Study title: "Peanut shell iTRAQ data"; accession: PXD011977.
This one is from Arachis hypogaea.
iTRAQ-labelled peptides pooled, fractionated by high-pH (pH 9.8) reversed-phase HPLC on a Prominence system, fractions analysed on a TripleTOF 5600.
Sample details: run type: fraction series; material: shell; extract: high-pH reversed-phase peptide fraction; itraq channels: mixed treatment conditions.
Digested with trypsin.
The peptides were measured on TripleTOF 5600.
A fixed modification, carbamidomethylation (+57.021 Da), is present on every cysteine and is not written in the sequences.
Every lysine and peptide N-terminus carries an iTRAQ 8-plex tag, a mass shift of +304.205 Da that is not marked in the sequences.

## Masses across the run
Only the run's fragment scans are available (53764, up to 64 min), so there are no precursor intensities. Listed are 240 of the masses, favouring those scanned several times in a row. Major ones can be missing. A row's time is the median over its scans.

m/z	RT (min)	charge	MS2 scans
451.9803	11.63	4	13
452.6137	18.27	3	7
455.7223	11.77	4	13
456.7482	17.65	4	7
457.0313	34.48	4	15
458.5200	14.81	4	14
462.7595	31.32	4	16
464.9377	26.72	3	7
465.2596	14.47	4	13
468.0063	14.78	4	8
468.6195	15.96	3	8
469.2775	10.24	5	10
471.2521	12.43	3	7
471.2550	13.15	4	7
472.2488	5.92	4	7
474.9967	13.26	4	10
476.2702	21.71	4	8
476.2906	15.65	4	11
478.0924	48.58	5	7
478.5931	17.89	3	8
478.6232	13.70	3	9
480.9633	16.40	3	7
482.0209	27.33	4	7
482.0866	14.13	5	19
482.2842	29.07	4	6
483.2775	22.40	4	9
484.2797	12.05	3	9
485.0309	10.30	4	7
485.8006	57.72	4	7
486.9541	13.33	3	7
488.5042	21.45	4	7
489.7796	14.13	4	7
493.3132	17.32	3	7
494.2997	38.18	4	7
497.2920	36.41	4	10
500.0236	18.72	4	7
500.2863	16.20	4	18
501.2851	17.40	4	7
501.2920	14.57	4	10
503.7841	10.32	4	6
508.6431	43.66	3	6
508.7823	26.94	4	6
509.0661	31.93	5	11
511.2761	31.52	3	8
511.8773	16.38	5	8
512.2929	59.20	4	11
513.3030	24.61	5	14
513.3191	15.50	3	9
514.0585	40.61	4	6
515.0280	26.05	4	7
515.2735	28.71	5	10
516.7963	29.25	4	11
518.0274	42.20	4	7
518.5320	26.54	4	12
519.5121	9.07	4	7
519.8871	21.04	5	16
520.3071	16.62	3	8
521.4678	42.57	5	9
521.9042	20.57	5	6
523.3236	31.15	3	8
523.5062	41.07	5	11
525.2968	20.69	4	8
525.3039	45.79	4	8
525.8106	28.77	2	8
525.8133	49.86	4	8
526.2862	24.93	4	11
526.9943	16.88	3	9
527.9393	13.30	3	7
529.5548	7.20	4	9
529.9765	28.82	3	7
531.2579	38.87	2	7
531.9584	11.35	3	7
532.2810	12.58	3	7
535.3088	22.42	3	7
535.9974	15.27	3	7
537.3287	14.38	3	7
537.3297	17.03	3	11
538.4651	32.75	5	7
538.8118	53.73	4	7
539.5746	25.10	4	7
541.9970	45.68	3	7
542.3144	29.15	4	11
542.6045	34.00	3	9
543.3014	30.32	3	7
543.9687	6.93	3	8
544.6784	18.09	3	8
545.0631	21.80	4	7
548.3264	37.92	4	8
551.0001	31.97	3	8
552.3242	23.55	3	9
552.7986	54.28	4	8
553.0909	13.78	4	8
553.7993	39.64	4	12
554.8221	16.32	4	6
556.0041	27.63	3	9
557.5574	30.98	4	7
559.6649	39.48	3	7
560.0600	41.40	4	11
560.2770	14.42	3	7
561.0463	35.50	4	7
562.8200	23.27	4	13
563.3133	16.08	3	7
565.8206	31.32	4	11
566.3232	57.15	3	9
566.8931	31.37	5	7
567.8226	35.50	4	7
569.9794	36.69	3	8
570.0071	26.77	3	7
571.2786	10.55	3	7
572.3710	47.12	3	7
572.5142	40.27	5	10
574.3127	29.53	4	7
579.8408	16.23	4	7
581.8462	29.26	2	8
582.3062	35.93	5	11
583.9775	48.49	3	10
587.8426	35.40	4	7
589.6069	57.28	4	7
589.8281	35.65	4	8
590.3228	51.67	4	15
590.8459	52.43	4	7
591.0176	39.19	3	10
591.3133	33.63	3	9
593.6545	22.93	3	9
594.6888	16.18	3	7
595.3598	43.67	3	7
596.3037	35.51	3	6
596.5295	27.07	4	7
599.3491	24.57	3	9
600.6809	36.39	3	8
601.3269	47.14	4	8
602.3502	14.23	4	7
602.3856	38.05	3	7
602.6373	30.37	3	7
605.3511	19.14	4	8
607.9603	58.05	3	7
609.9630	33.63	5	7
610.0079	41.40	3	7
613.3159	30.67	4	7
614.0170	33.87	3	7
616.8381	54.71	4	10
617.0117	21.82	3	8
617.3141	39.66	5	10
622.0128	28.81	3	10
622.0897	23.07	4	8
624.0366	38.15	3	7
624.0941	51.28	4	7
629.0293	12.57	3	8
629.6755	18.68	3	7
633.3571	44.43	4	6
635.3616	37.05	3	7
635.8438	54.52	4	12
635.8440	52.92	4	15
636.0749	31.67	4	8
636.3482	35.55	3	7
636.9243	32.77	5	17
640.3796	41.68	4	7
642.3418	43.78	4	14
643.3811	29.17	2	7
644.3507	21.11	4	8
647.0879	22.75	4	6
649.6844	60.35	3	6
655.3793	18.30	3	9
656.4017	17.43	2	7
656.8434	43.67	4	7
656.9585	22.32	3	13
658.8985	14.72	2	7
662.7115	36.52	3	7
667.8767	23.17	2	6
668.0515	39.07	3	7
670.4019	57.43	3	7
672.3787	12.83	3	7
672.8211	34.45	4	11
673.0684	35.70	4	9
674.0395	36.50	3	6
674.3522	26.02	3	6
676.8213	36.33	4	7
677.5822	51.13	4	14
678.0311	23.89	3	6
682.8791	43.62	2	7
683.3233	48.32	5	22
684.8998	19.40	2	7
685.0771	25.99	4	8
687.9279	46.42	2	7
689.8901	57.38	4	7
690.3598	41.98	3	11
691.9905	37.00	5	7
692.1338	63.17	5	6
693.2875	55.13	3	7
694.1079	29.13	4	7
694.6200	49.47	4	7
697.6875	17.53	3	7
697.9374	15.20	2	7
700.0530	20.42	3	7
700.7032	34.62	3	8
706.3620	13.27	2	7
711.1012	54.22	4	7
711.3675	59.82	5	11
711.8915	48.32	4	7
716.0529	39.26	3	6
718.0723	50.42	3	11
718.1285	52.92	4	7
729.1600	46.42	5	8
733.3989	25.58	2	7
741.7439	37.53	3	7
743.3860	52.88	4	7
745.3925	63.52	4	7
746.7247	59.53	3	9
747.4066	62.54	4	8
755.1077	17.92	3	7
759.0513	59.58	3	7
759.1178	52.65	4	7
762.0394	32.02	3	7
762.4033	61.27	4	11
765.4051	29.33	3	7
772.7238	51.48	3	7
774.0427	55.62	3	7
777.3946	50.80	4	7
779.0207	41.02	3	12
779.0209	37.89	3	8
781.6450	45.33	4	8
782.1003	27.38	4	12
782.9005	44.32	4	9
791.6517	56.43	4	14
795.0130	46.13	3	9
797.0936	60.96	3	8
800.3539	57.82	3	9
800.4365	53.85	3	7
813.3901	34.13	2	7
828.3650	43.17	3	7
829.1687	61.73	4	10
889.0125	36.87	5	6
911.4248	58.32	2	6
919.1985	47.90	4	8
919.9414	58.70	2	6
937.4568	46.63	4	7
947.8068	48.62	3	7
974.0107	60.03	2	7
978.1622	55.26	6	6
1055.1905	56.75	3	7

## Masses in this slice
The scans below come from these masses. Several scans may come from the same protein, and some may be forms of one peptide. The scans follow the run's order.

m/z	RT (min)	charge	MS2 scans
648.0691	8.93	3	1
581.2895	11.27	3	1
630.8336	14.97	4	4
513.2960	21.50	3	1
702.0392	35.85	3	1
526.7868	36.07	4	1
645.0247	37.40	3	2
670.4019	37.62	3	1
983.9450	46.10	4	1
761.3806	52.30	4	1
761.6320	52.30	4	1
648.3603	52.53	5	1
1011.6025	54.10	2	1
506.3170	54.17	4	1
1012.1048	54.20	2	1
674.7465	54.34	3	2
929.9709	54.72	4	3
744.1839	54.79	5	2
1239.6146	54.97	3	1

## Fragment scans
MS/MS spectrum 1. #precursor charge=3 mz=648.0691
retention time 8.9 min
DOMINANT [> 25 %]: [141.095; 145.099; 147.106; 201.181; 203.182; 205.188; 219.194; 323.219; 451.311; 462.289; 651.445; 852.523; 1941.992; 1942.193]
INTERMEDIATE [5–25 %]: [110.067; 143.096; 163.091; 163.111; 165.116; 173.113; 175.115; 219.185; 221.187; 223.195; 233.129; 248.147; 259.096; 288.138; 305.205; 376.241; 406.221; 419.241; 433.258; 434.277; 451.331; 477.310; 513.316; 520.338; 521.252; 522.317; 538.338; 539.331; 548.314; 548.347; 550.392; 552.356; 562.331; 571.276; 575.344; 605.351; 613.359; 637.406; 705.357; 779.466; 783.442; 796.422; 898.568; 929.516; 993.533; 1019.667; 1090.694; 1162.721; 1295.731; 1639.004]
Peaks accounted for: [(451.311, "y1 +K"), (552.356, "y2 +T"), (651.445, "y3 +V"), (1090.694, "y8"), (852.523, "b2 +KD"), (462.289, "b3^2 +A"), (539.331, "b5^2 +PG"), (1942.193, "parent")]
Possible sequences:
1. KDAPGLTVTK [almost certain, 99%]
Source protein: Acyl-coenzyme A oxidase 4, peroxisomal (Ahy_B02g061219, A0A445AKC8)

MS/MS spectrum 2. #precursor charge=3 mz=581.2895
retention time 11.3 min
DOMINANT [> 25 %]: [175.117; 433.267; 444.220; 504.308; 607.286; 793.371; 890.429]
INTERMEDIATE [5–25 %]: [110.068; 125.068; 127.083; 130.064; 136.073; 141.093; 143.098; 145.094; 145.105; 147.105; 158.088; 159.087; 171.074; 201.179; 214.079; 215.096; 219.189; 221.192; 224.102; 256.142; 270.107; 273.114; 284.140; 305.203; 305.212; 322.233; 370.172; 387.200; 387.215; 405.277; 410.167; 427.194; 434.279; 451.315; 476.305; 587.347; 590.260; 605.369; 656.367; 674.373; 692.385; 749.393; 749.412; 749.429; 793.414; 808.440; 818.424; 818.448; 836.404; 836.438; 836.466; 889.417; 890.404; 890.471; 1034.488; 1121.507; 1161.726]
Peaks accounted for: [(175.117, "y1 +R"), (387.200, "y3 +PD"), (444.220, "y4 +G"), (607.286, "y5 +Y"), (793.371, "y6 +W"), (890.404, "y7 +P"), (1034.488, "y9 +GS"), (1121.507, "y10 +S"), (433.267, "b1 +Q"), (370.172, "y3-NH3"), (427.194, "y4-NH3"), (590.260, "y5-NH3"), (405.277, "a1"), (270.107, "int(GPD)"), (284.140, "int(PW)"), (305.212, "tag ion")]
Possible sequences:
1. QVSSGSPWYGPDR isolated at M+2 [almost certain, 99%]
Source protein: Chlorophyll a-b binding protein, chloroplastic (Ahy_A05g021819, A0A445CYP2)

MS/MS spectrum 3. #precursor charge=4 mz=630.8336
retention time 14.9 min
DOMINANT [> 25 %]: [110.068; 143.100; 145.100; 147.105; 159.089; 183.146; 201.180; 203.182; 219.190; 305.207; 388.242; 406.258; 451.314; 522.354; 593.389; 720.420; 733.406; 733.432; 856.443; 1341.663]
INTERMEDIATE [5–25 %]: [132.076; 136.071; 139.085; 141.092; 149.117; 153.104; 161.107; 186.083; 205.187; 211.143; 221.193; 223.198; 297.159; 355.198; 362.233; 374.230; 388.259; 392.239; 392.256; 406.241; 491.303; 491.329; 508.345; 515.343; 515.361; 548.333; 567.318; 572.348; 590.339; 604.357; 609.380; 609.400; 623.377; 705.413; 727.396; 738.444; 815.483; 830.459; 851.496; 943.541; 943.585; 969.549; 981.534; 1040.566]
Peaks accounted for: [(451.314, "y1 +K"), (522.354, "y2 +A"), (593.389, "y3 +A"), (406.258, "b1 +T"), (590.339, "b3 +PS"), (727.396, "b4 +H"), (856.443, "b5 +E"), (1040.566, "b7 +LA"), (1341.663, "b9 +WD"), (355.198, "b4-H2O^2"), (110.068, "H immonium"), (159.089, "W immonium")]
Possible sequences:
1. TPSHELAWDVGTGSGQAAK [almost certain, 99%]
Source protein: Methyltransferase type 11 domain-containing protein (Ahy_A06g026880, A0A445CM06)

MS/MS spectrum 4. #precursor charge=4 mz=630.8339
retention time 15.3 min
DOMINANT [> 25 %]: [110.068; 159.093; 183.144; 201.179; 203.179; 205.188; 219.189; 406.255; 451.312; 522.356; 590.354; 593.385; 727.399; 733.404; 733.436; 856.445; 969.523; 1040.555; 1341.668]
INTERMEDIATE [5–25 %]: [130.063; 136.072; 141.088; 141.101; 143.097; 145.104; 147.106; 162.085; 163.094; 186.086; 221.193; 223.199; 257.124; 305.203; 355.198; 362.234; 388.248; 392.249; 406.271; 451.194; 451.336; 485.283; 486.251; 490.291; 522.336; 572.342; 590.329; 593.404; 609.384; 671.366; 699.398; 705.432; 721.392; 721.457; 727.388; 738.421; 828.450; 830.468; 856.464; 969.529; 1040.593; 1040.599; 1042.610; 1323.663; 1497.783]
The same precursor as scan 3 and at about the same time. Recurring here: that scan's b3, b4, b5, b7, b9, y1, y2 and y3.
Peaks accounted for: [(451.312, "y1 +K"), (522.356, "y2 +A"), (593.385, "y3 +A"), (721.457, "y4 +Q"), (590.329, "y10^2"), (406.255, "b1 +T"), (590.354, "b3 +PS"), (727.399, "b4 +H"), (856.445, "b5 +E"), (969.529, "b6 +L"), (1040.555, "b7 +A"), (1341.668, "b9 +WD"), (1497.783, "b11 +VG"), (572.342, "b3-H2O"), (355.198, "b4-H2O^2"), (1323.663, "b9-H2O"), (828.450, "a5"), (257.124, "int(GQA)"), (451.194, "int(PSHE)"), (159.093, "W immonium")]
Possible sequences:
1. TPSHELAWDVGTGSGQAAK [almost certain, 99%]
Source protein: Methyltransferase type 11 domain-containing protein (Ahy_A06g026880, A0A445CM06)

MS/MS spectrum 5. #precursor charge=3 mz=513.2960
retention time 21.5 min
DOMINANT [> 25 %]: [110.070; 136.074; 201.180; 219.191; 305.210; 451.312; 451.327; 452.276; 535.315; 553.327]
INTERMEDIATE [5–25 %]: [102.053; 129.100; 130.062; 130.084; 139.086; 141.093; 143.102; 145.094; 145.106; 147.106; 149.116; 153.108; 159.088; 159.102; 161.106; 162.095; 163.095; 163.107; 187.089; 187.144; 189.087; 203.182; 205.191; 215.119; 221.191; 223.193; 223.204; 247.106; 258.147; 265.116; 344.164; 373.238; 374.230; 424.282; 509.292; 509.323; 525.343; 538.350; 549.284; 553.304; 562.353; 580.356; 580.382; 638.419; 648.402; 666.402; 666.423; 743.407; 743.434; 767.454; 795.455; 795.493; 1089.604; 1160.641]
Peaks accounted for: [(451.312, "y1 +K"), (580.356, "y2 +E"), (743.434, "y3 +Y"), (452.276, "b1 +F"), (553.327, "b2 +T"), (666.423, "b3 +I"), (795.455, "b4 +E"), (562.353, "y2-H2O"), (535.315, "b2-H2O"), (648.402, "b3-H2O"), (424.282, "a1"), (525.343, "a2"), (638.419, "a3"), (767.454, "a4"), (136.074, "Y immonium"), (305.210, "tag ion")]
Possible sequences:
1. FTIEYEK [almost certain, 99%]
Source protein: Bet v I/Major latex protein domain-containing protein (Ahy_A07g031744, A0A445C4U8)

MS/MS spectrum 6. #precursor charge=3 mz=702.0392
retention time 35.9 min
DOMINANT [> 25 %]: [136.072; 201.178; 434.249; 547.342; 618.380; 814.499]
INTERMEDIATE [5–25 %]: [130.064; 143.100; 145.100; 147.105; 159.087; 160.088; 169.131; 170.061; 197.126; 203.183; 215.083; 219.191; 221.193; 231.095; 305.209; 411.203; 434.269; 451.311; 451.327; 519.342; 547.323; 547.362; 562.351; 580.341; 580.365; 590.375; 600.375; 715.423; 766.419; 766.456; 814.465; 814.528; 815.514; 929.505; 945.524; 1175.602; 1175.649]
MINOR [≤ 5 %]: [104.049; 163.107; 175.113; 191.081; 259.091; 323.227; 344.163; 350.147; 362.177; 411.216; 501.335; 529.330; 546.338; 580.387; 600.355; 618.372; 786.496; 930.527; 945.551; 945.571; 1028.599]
Peaks accounted for: [(451.311, "y1 +K"), (580.365, "y2 +E"), (929.505, "y4 +YW"), (434.249, "b1 +E"), (547.342, "b2 +I"), (618.380, "b3 +A"), (715.423, "b4 +P"), (814.499, "b5 +V"), (945.551, "b6 +M"), (1175.649, "b8 +TE"), (562.351, "y2-H2O"), (529.330, "b2-H2O"), (600.375, "b3-H2O"), (519.342, "a2"), (590.375, "a3")]
Possible sequences:
1. EIAPVMTEYWEK [almost certain, 99%]
Source protein: Acyl-coenzyme A oxidase 4, peroxisomal (Ahy_B02g061219, A0A445AKC8)

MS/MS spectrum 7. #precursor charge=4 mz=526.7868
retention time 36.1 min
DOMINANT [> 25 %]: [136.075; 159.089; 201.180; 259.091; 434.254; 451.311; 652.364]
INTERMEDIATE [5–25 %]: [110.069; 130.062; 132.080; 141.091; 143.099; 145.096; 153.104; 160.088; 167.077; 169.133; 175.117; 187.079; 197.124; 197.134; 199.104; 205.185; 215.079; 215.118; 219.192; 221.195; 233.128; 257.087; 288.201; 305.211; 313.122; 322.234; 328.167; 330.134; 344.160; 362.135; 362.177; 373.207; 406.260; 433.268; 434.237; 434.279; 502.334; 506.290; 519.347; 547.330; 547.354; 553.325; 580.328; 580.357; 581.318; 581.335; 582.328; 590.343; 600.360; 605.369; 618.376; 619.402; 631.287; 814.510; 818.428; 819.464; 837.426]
The same neutral mass as scan 6, in a different charge state and at about the same time. The peaks in common include that scan's b1, b2, b3, b5, y1 and y2.
Peaks accounted for: [(451.311, "y1 +K"), (580.357, "y2 +E"), (434.254, "b1 +E"), (547.330, "b2 +I"), (618.376, "b3 +A"), (814.510, "b5 +PV"), (600.360, "b3-H2O"), (406.260, "a1"), (519.347, "a2"), (328.167, "int(PVM)"), (362.135, "int(MTE)"), (136.075, "Y immonium"), (159.089, "W immonium"), (305.211, "tag ion")]
Possible sequences:
1. EIAPVMTEYWEK [almost certain, 99%]
Source protein: Acyl-coenzyme A oxidase 4, peroxisomal (Ahy_B02g061219, A0A445AKC8)

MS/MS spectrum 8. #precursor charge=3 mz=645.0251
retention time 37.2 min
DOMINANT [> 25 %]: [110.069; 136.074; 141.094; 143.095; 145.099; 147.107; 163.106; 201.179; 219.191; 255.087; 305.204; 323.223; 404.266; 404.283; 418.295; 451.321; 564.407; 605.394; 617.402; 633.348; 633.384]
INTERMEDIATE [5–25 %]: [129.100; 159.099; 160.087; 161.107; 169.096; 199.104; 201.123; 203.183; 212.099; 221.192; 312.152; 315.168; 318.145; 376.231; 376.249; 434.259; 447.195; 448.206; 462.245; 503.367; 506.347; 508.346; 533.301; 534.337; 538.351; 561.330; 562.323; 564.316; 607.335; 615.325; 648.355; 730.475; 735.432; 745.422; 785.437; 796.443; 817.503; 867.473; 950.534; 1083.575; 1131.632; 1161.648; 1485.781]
Peaks accounted for: [(451.321, "y1 +K"), (508.346, "y2 +G"), (605.394, "y3 +P"), (376.249, "b1 +A"), (562.323, "b2 +W"), (796.443, "b4 +AY"), (867.473, "b5 +A"), (534.337, "a2"), (136.074, "Y immonium")]
Possible sequences:
1. AWAYATNFVPGK [almost certain, 99%]
Source protein: Chlorophyll a-b binding protein, chloroplastic (Ahy_A05g021819, A0A445CYP2)

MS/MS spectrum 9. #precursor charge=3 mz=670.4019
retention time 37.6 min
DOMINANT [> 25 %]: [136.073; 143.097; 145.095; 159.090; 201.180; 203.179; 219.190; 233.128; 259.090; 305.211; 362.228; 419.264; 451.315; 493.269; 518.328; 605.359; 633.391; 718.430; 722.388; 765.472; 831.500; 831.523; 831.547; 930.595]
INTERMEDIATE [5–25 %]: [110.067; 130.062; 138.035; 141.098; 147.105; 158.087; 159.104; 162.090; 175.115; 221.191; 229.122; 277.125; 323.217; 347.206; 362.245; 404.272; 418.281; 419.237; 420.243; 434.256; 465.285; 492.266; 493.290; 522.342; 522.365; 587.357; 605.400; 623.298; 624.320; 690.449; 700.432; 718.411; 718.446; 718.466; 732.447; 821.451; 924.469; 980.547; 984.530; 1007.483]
Peaks accounted for: [(451.315, "y1 +K"), (522.365, "y2 +A"), (980.547, "y6"), (518.328, "b2 +NV"), (605.359, "b3 +S"), (718.446, "b4 +L"), (831.523, "b5 +L"), (930.595, "b6 +V"), (700.432, "b4-H2O"), (690.449, "a4"), (159.090, "W immonium")]
Possible sequences:
1. NVSLLVVSQGWAK [almost certain, 99%]
Source protein: Ribonuclease (Ahy_A08g041069, A0A445C1J4)

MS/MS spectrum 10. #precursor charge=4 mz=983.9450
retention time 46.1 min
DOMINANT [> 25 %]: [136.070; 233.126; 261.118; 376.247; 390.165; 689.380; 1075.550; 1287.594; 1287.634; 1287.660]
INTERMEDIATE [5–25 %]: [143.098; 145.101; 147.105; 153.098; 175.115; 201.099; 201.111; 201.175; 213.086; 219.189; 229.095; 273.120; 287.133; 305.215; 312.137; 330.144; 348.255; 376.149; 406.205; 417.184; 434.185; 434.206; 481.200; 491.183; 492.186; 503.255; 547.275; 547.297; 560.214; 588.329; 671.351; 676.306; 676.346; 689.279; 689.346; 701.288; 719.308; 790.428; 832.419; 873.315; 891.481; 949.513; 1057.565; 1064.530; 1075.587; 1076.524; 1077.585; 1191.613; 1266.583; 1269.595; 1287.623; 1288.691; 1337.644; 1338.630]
Peaks accounted for: [(434.206, "y4"), (547.275, "y5 +I"), (1075.550, "y10"), (1287.623, "y12 +PD"), (376.247, "b1 +A"), (588.329, "b3 +PD"), (689.380, "b4 +T"), (1064.530, "b7 +PYD"), (1266.583, "b9 +DS"), (273.120, "y2-NH3"), (1269.595, "y12-H2O"), (348.255, "a1"), (376.149, "int(PYD)"), (390.165, "int(PYE)"), (491.183, "int(PYDD)"), (503.255, "int(PYEL)"), (689.279, "int(PDTPYD)"), (719.308, "int(PMTPYE)"), (305.215, "tag ion")]
Possible sequences:
1. APDTPYDDSAYSNIPMTPYELPDGQTIEIGSDR [highly likely, 90%]
Source protein: Actin-related protein 4 (Ahy_B09g095325, A0A444XDK0)

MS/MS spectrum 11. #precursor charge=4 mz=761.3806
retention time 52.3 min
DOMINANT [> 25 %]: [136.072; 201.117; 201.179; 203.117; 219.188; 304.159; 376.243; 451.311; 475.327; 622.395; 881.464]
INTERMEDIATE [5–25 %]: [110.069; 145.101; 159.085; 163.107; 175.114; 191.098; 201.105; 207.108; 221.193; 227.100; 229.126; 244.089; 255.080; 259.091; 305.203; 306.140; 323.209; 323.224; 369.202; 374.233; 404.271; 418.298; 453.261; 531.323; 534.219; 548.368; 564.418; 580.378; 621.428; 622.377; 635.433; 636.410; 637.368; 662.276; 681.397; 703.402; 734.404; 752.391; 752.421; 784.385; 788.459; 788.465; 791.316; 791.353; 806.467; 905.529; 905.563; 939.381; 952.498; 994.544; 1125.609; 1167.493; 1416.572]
Peaks accounted for: [(451.311, "y1 +K"), (637.368, "y3 +GE"), (376.243, "b1 +A"), (475.327, "b2 +V"), (622.395, "b3 +F"), (806.467, "b5 +PS"), (905.529, "b6 +V"), (734.404, "y4-NH3"), (788.459, "b5-H2O")]
Possible sequences:
1. AVFPSVVGAIDQMDIDEAENGEK [highly likely, 90%]
Source protein: Actin-related protein 4 (Ahy_B09g095325, A0A444XDK0)

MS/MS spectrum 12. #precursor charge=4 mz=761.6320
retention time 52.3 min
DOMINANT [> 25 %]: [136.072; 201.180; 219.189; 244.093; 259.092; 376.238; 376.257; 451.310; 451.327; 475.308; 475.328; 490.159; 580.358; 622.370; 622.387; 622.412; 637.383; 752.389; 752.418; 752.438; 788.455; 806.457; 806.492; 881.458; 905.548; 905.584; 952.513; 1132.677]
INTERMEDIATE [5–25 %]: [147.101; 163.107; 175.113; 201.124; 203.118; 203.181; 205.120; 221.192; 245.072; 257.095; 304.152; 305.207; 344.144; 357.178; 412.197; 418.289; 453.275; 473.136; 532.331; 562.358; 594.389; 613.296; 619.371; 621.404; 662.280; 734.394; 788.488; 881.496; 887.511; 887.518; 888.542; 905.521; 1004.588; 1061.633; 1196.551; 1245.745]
Compared with scan 11, the neutral mass is about 1.01 Da heavier. Shared peaks include scan 11's b3, b5, b6, y1 and y3.
Peaks accounted for: [(451.310, "y1 +K"), (580.358, "y2 +E"), (637.383, "y3 +G"), (752.418, "y4 +N(deam)"), (881.458, "y5 +E"), (1196.551, "y8 +DEA"), (376.257, "b1 +A"), (622.387, "b3 +VF"), (806.457, "b5 +PS"), (905.548, "b6 +V"), (1061.633, "b8 +VG"), (1132.677, "b9 +A"), (1245.745, "b10 +I"), (562.358, "y2-H2O"), (619.371, "y3-H2O"), (734.394, "y4-H2O"), (788.455, "b5-H2O"), (887.518, "b6-H2O"), (594.389, "a3"), (344.144, "int(DID)"), (357.178, "int(IDQ)"), (490.159, "int(DQMD)")]
Possible sequences:
1. AVFPSVVGAIDQMDIDEAEN(deam)GEK [almost certain, 98%]
Source protein: Actin-related protein 4 (Ahy_B09g095325, A0A444XDK0)

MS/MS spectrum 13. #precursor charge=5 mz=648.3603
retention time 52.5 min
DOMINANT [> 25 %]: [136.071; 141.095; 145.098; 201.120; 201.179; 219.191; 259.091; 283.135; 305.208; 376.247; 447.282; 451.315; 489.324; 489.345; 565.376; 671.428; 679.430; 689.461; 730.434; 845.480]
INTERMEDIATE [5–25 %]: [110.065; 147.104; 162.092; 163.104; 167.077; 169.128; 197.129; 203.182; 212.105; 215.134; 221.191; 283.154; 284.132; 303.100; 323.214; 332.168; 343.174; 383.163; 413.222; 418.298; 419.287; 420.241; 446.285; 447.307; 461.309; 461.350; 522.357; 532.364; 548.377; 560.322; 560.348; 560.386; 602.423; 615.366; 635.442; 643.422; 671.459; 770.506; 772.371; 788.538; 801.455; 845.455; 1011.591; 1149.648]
Peaks accounted for: -
Possible sequences: no peptide assigned

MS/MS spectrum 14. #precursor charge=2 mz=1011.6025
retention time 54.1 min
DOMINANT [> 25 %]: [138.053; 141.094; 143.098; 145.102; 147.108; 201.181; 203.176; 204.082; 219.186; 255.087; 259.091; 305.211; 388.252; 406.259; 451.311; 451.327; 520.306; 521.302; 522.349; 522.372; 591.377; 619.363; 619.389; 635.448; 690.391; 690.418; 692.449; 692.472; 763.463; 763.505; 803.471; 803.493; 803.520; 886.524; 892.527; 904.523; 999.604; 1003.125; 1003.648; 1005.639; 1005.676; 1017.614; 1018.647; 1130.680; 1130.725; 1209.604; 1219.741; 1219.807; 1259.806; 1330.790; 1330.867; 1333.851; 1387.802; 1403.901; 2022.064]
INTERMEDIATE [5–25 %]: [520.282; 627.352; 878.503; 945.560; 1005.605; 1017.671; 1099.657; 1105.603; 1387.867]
Peaks accounted for: [(451.311, "y1 +K"), (522.349, "y2 +A"), (635.448, "y3 +L"), (692.472, "y4 +G"), (763.505, "y5 +A"), (892.527, "y6 +E"), (1005.639, "y7 +L"), (1219.741, "y9 +TL"), (1403.901, "y11 +AL"), (406.259, "b1 +T"), (520.306, "b2 +N"), (619.363, "b3 +V"), (690.418, "b4 +A"), (803.493, "b5 +L"), (904.523, "b6 +T"), (1017.614, "b7 +L"), (1130.725, "b8 +L"), (1330.790, "b10 +EA"), (1387.802, "b11 +G"), (886.524, "b6-H2O"), (999.604, "b7-H2O"), (591.377, "a3"), (1003.125, "parent-NH3^2"), (305.211, "tag ion")]
Possible sequences:
1. TNVALTLLEAGLAK [almost certain, 99%]
Source protein: Ribonuclease (Ahy_A08g041069, A0A445C1J4)

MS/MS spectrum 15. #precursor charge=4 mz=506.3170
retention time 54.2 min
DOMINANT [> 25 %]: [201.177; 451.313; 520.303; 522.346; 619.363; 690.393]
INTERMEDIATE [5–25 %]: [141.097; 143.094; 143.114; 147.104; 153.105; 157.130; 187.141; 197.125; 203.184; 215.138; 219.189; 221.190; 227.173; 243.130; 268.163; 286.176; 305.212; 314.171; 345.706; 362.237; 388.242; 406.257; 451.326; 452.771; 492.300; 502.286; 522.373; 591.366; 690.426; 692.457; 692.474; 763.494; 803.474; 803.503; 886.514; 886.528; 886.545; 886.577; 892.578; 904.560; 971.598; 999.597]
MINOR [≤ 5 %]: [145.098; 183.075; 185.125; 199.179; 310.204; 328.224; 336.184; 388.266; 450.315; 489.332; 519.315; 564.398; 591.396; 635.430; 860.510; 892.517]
Same neutral mass as scan 14, at another charge and at about the same time. Shared peaks include that scan's b2, b3, b5, y1, y2, y4, y5 and y6.
Peaks accounted for: [(451.313, "y1 +K"), (522.346, "y2 +A"), (635.430, "y3 +L"), (692.457, "y4 +G"), (763.494, "y5 +A"), (892.517, "y6 +E"), (406.257, "b1 +T"), (520.303, "b2 +N"), (619.363, "b3 +V"), (690.393, "b4 +A"), (803.503, "b5 +L"), (502.286, "b2-H2O"), (886.528, "b6-H2O"), (999.597, "b7-H2O"), (492.300, "a2"), (591.366, "a3"), (187.141, "int(LT-CO)"), (197.125, "int(LT-H2O)"), (199.179, "int(LL-CO)"), (215.138, "int(LT)"), (227.173, "int(LL)"), (243.130, "int(LE)"), (268.163, "int(ALT-H2O)"), (286.176, "int(ALT)"), (314.171, "int(LEA)"), (328.224, "int(LTL)"), (305.212, "tag ion")]
Possible sequences:
1. TNVALTLLEAGLAK [almost certain, 99%]
Source protein: Ribonuclease (Ahy_A08g041069, A0A445C1J4)

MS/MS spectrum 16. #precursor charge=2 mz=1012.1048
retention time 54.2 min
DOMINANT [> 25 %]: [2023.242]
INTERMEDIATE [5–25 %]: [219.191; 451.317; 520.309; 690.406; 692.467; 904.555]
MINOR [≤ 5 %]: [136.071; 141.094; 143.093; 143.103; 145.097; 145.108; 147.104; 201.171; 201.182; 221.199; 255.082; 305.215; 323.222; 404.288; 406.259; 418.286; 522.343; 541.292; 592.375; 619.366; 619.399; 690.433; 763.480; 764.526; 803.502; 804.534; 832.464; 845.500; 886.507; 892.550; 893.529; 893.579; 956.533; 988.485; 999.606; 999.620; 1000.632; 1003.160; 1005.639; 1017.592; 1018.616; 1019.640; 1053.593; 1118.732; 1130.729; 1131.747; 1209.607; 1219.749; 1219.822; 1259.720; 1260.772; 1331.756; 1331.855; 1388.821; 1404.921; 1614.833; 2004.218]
Peaks accounted for: [(451.317, "y1 +K"), (692.467, "y4 +GLA"), (892.550, "y6 +EA"), (1005.639, "y7 +L"), (1118.732, "y8 +L"), (1219.749, "y9 +T"), (406.259, "b1 +T"), (520.309, "b2 +N"), (619.366, "b3 +V"), (690.406, "b4 +A"), (803.502, "b5 +L"), (904.555, "b6 +T"), (1130.729, "b8 +LL"), (999.620, "b7-H2O"), (305.215, "tag ion"), (1000.632, "b7-H2O isotope")]
Possible sequences:
1. TNVALTLLEAGLAK isolated at M+1 [more likely than not, 70%]
Source protein: Ribonuclease (Ahy_A08g041069, A0A445C1J4), if the peptide is right

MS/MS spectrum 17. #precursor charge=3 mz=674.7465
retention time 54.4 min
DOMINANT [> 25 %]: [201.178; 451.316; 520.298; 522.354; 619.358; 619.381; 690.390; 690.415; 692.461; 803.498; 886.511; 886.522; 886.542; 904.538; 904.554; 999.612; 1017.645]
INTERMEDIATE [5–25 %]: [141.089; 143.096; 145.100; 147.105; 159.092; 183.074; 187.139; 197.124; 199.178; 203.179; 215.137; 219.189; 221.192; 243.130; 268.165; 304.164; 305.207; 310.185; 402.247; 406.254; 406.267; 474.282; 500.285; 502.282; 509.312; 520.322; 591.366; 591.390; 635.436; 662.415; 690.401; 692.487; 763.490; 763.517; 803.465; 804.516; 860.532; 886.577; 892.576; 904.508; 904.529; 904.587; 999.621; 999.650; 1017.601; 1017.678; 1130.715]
The same neutral mass as scan 15, at another charge and at about the same time. Recurring here: that scan's b1, b2, b5, y1, y2, y3, y4 and y5.
Peaks accounted for: [(451.316, "y1 +K"), (522.354, "y2 +A"), (635.436, "y3 +L"), (692.461, "y4 +G"), (763.490, "y5 +A"), (406.254, "b1 +T"), (520.298, "b2 +N"), (619.381, "b3 +V"), (690.415, "b4 +A"), (803.498, "b5 +L"), (904.538, "b6 +T"), (1130.715, "b8 +LL"), (886.522, "b6-H2O"), (999.612, "b7-H2O"), (591.366, "a3"), (662.415, "a4"), (215.137, "int(LT)")]
Possible sequences:
1. TNVALTLLEAGLAK [almost certain, 99%]
Source protein: Ribonuclease (Ahy_A08g041069, A0A445C1J4)

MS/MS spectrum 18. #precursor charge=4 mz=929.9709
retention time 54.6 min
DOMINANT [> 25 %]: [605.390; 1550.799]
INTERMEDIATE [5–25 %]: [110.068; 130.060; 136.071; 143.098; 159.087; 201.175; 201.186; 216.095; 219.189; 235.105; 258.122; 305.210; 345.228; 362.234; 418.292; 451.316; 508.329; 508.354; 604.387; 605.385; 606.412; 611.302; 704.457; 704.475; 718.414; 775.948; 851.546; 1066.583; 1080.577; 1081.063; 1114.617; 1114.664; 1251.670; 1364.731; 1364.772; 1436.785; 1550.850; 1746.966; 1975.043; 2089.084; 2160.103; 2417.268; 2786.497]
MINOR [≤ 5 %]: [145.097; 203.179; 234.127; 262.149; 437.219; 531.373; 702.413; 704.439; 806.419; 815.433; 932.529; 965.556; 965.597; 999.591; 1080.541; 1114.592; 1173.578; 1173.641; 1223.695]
Peaks accounted for: [(451.316, "y1 +K"), (605.390, "y3 +PG"), (704.457, "y4 +V"), (851.546, "y5 +F"), (965.556, "y6 +N"), (362.234, "b1 +G"), (999.591, "b7"), (1114.617, "b8 +D"), (1251.670, "b9 +H"), (1364.731, "b10 +L"), (1550.799, "b12 +AD"), (1746.966, "b14 +PV"), (1975.043, "b16 +NN"), (2089.084, "b17 +N"), (2160.103, "b18 +A"), (1080.541, "b18^2"), (1173.578, "b19^2 +W"), (806.419, "y12-NH3^2"), (815.433, "b13-H2O^2"), (258.122, "int(AW)"), (305.210, "tag ion")]
Possible sequences:
1. GPLENLADHLADPVNNNAWAYATNFVPGK [almost certain, 99%]
Source protein: Chlorophyll a-b binding protein, chloroplastic (Ahy_A05g021819, A0A445CYP2)

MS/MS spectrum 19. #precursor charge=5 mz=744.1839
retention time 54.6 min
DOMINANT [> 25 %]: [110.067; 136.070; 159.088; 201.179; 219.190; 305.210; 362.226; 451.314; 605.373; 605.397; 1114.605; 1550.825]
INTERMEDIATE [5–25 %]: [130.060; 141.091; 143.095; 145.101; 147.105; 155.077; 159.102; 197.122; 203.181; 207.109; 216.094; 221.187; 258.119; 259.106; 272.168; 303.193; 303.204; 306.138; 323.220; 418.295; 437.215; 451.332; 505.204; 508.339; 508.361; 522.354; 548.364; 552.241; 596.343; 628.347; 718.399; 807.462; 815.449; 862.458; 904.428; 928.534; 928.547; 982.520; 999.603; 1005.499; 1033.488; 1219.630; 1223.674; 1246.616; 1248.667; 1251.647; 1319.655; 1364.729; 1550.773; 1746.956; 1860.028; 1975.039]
The same neutral mass as scan 18, in a different charge state and at about the same time. Shared peaks include scan 18's b8, b9, b10, b12, b14, b16, y1 and y3.
Peaks accounted for: [(451.314, "y1 +K"), (508.339, "y2 +G"), (605.397, "y3 +P"), (303.204, "y3^2"), (815.449, "b5"), (928.547, "b6 +L"), (1114.605, "b8 +AD"), (1251.647, "b9 +H"), (1364.729, "b10 +L"), (718.399, "b11^2 +A"), (1550.825, "b12 +D"), (1746.956, "b14 +PV"), (1975.039, "b16 +NN"), (1223.674, "a9"), (437.215, "int(LADH)")]
Possible sequences:
1. GPLENLADHLADPVNNNAWAYATNFVPGK [highly likely, 90%]
Source protein: Chlorophyll a-b binding protein, chloroplastic (Ahy_A05g021819, A0A445CYP2)

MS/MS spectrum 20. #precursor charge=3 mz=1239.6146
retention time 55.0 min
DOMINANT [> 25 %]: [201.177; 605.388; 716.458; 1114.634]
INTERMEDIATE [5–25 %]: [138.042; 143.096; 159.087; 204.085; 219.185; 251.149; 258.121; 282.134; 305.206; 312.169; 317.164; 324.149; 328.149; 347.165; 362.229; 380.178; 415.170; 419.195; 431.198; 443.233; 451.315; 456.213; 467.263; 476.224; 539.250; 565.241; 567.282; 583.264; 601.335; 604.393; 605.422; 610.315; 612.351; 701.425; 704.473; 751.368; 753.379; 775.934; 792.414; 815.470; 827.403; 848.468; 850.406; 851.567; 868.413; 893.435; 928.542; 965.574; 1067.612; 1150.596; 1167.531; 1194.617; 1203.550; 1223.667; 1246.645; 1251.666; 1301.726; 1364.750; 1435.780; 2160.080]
Same neutral mass as scan 18, at another charge and at about the same time. Shared peaks include that scan's b1, b9, b10, b18, y1, y3, y4 and y6.
Peaks accounted for: [(451.315, "y1 +K"), (605.388, "y3 +PG"), (704.473, "y4 +V"), (965.574, "y6 +NF"), (362.229, "b1 +G"), (701.425, "b4 +PLE"), (815.470, "b5 +N"), (928.542, "b6 +L"), (1251.666, "b9 +ADH"), (1364.750, "b10 +L"), (1435.780, "b11 +A"), (2160.080, "b18"), (1223.667, "a9")]
Possible sequences:
1. GPLENLADHLADPVNNNAWAYATNFVPGK [highly likely, 90%]
Source protein: Chlorophyll a-b binding protein, chloroplastic (Ahy_A05g021819, A0A445CYP2)

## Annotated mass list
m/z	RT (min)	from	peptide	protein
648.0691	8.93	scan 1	KDAPGLTVTK	Acyl-coenzyme A oxidase 4, peroxisomal (A0A445AKC8)
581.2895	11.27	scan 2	QVSSGSPWYGPDR isolated at M+2	Chlorophyll a-b binding protein, chloroplastic (A0A445CYP2)
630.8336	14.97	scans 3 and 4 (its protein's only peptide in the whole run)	TPSHELAWDVGTGSGQAAK	Methyltransferase type 11 domain-containing protein (A0A445CM06) (rests on one peptide)
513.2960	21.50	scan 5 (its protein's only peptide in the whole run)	FTIEYEK	Bet v I/Major latex protein domain-containing protein (A0A445C4U8) (rests on one peptide)
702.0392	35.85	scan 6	EIAPVMTEYWEK	Acyl-coenzyme A oxidase 4, peroxisomal (A0A445AKC8)
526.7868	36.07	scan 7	EIAPVMTEYWEK	Acyl-coenzyme A oxidase 4, peroxisomal (A0A445AKC8)
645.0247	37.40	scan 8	AWAYATNFVPGK	Chlorophyll a-b binding protein, chloroplastic (A0A445CYP2)
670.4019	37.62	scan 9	NVSLLVVSQGWAK	Ribonuclease (A0A445C1J4)
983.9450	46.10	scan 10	APDTPYDDSAYSNIPMTPYELPDGQTIEIGSDR	Actin-related protein 4 (A0A444XDK0)
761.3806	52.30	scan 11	AVFPSVVGAIDQMDIDEAENGEK	Actin-related protein 4 (A0A444XDK0)
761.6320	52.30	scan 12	AVFPSVVGAIDQMDIDEAEN(deam)GEK	Actin-related protein 4 (A0A444XDK0)
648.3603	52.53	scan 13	unknown	-
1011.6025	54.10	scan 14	TNVALTLLEAGLAK	Ribonuclease (A0A445C1J4)
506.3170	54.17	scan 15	TNVALTLLEAGLAK	Ribonuclease (A0A445C1J4)
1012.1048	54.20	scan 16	TNVALTLLEAGLAK isolated at M+1 (uncertain)	Ribonuclease (A0A445C1J4), if the peptide is right
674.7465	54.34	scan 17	TNVALTLLEAGLAK	Ribonuclease (A0A445C1J4)
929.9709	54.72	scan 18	GPLENLADHLADPVNNNAWAYATNFVPGK	Chlorophyll a-b binding protein, chloroplastic (A0A445CYP2)
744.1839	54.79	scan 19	GPLENLADHLADPVNNNAWAYATNFVPGK	Chlorophyll a-b binding protein, chloroplastic (A0A445CYP2)
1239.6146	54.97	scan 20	GPLENLADHLADPVNNNAWAYATNFVPGK	Chlorophyll a-b binding protein, chloroplastic (A0A445CYP2)

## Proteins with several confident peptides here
- Scans 1, 6 and 7: 2 peptides of Acyl-coenzyme A oxidase 4, peroxisomal (Ahy_B02g061219, A0A445AKC8). These scans cover residues 73-84 and 234-243 of its 493 residues.
- Scans 2, 8, 18, 19 and 20: 3 peptides of Chlorophyll a-b binding protein, chloroplastic (Ahy_A05g021819, A0A445CYP2). These scans cover residues 41-53 and 236-264 of its 264 residues.
- Scans 9, 14, 15 and 17: 2 peptides of Ribonuclease (Ahy_A08g041069, A0A445C1J4). These scans cover residues 103-115 and 670-683 of its 992 residues. Scan 16 may belong here too.
- Scans 10, 11 and 12: 2 peptides of Actin-related protein 4 (Ahy_B09g095325, A0A444XDK0). These scans cover residues 31-53 and 271-303 of its 439 residues.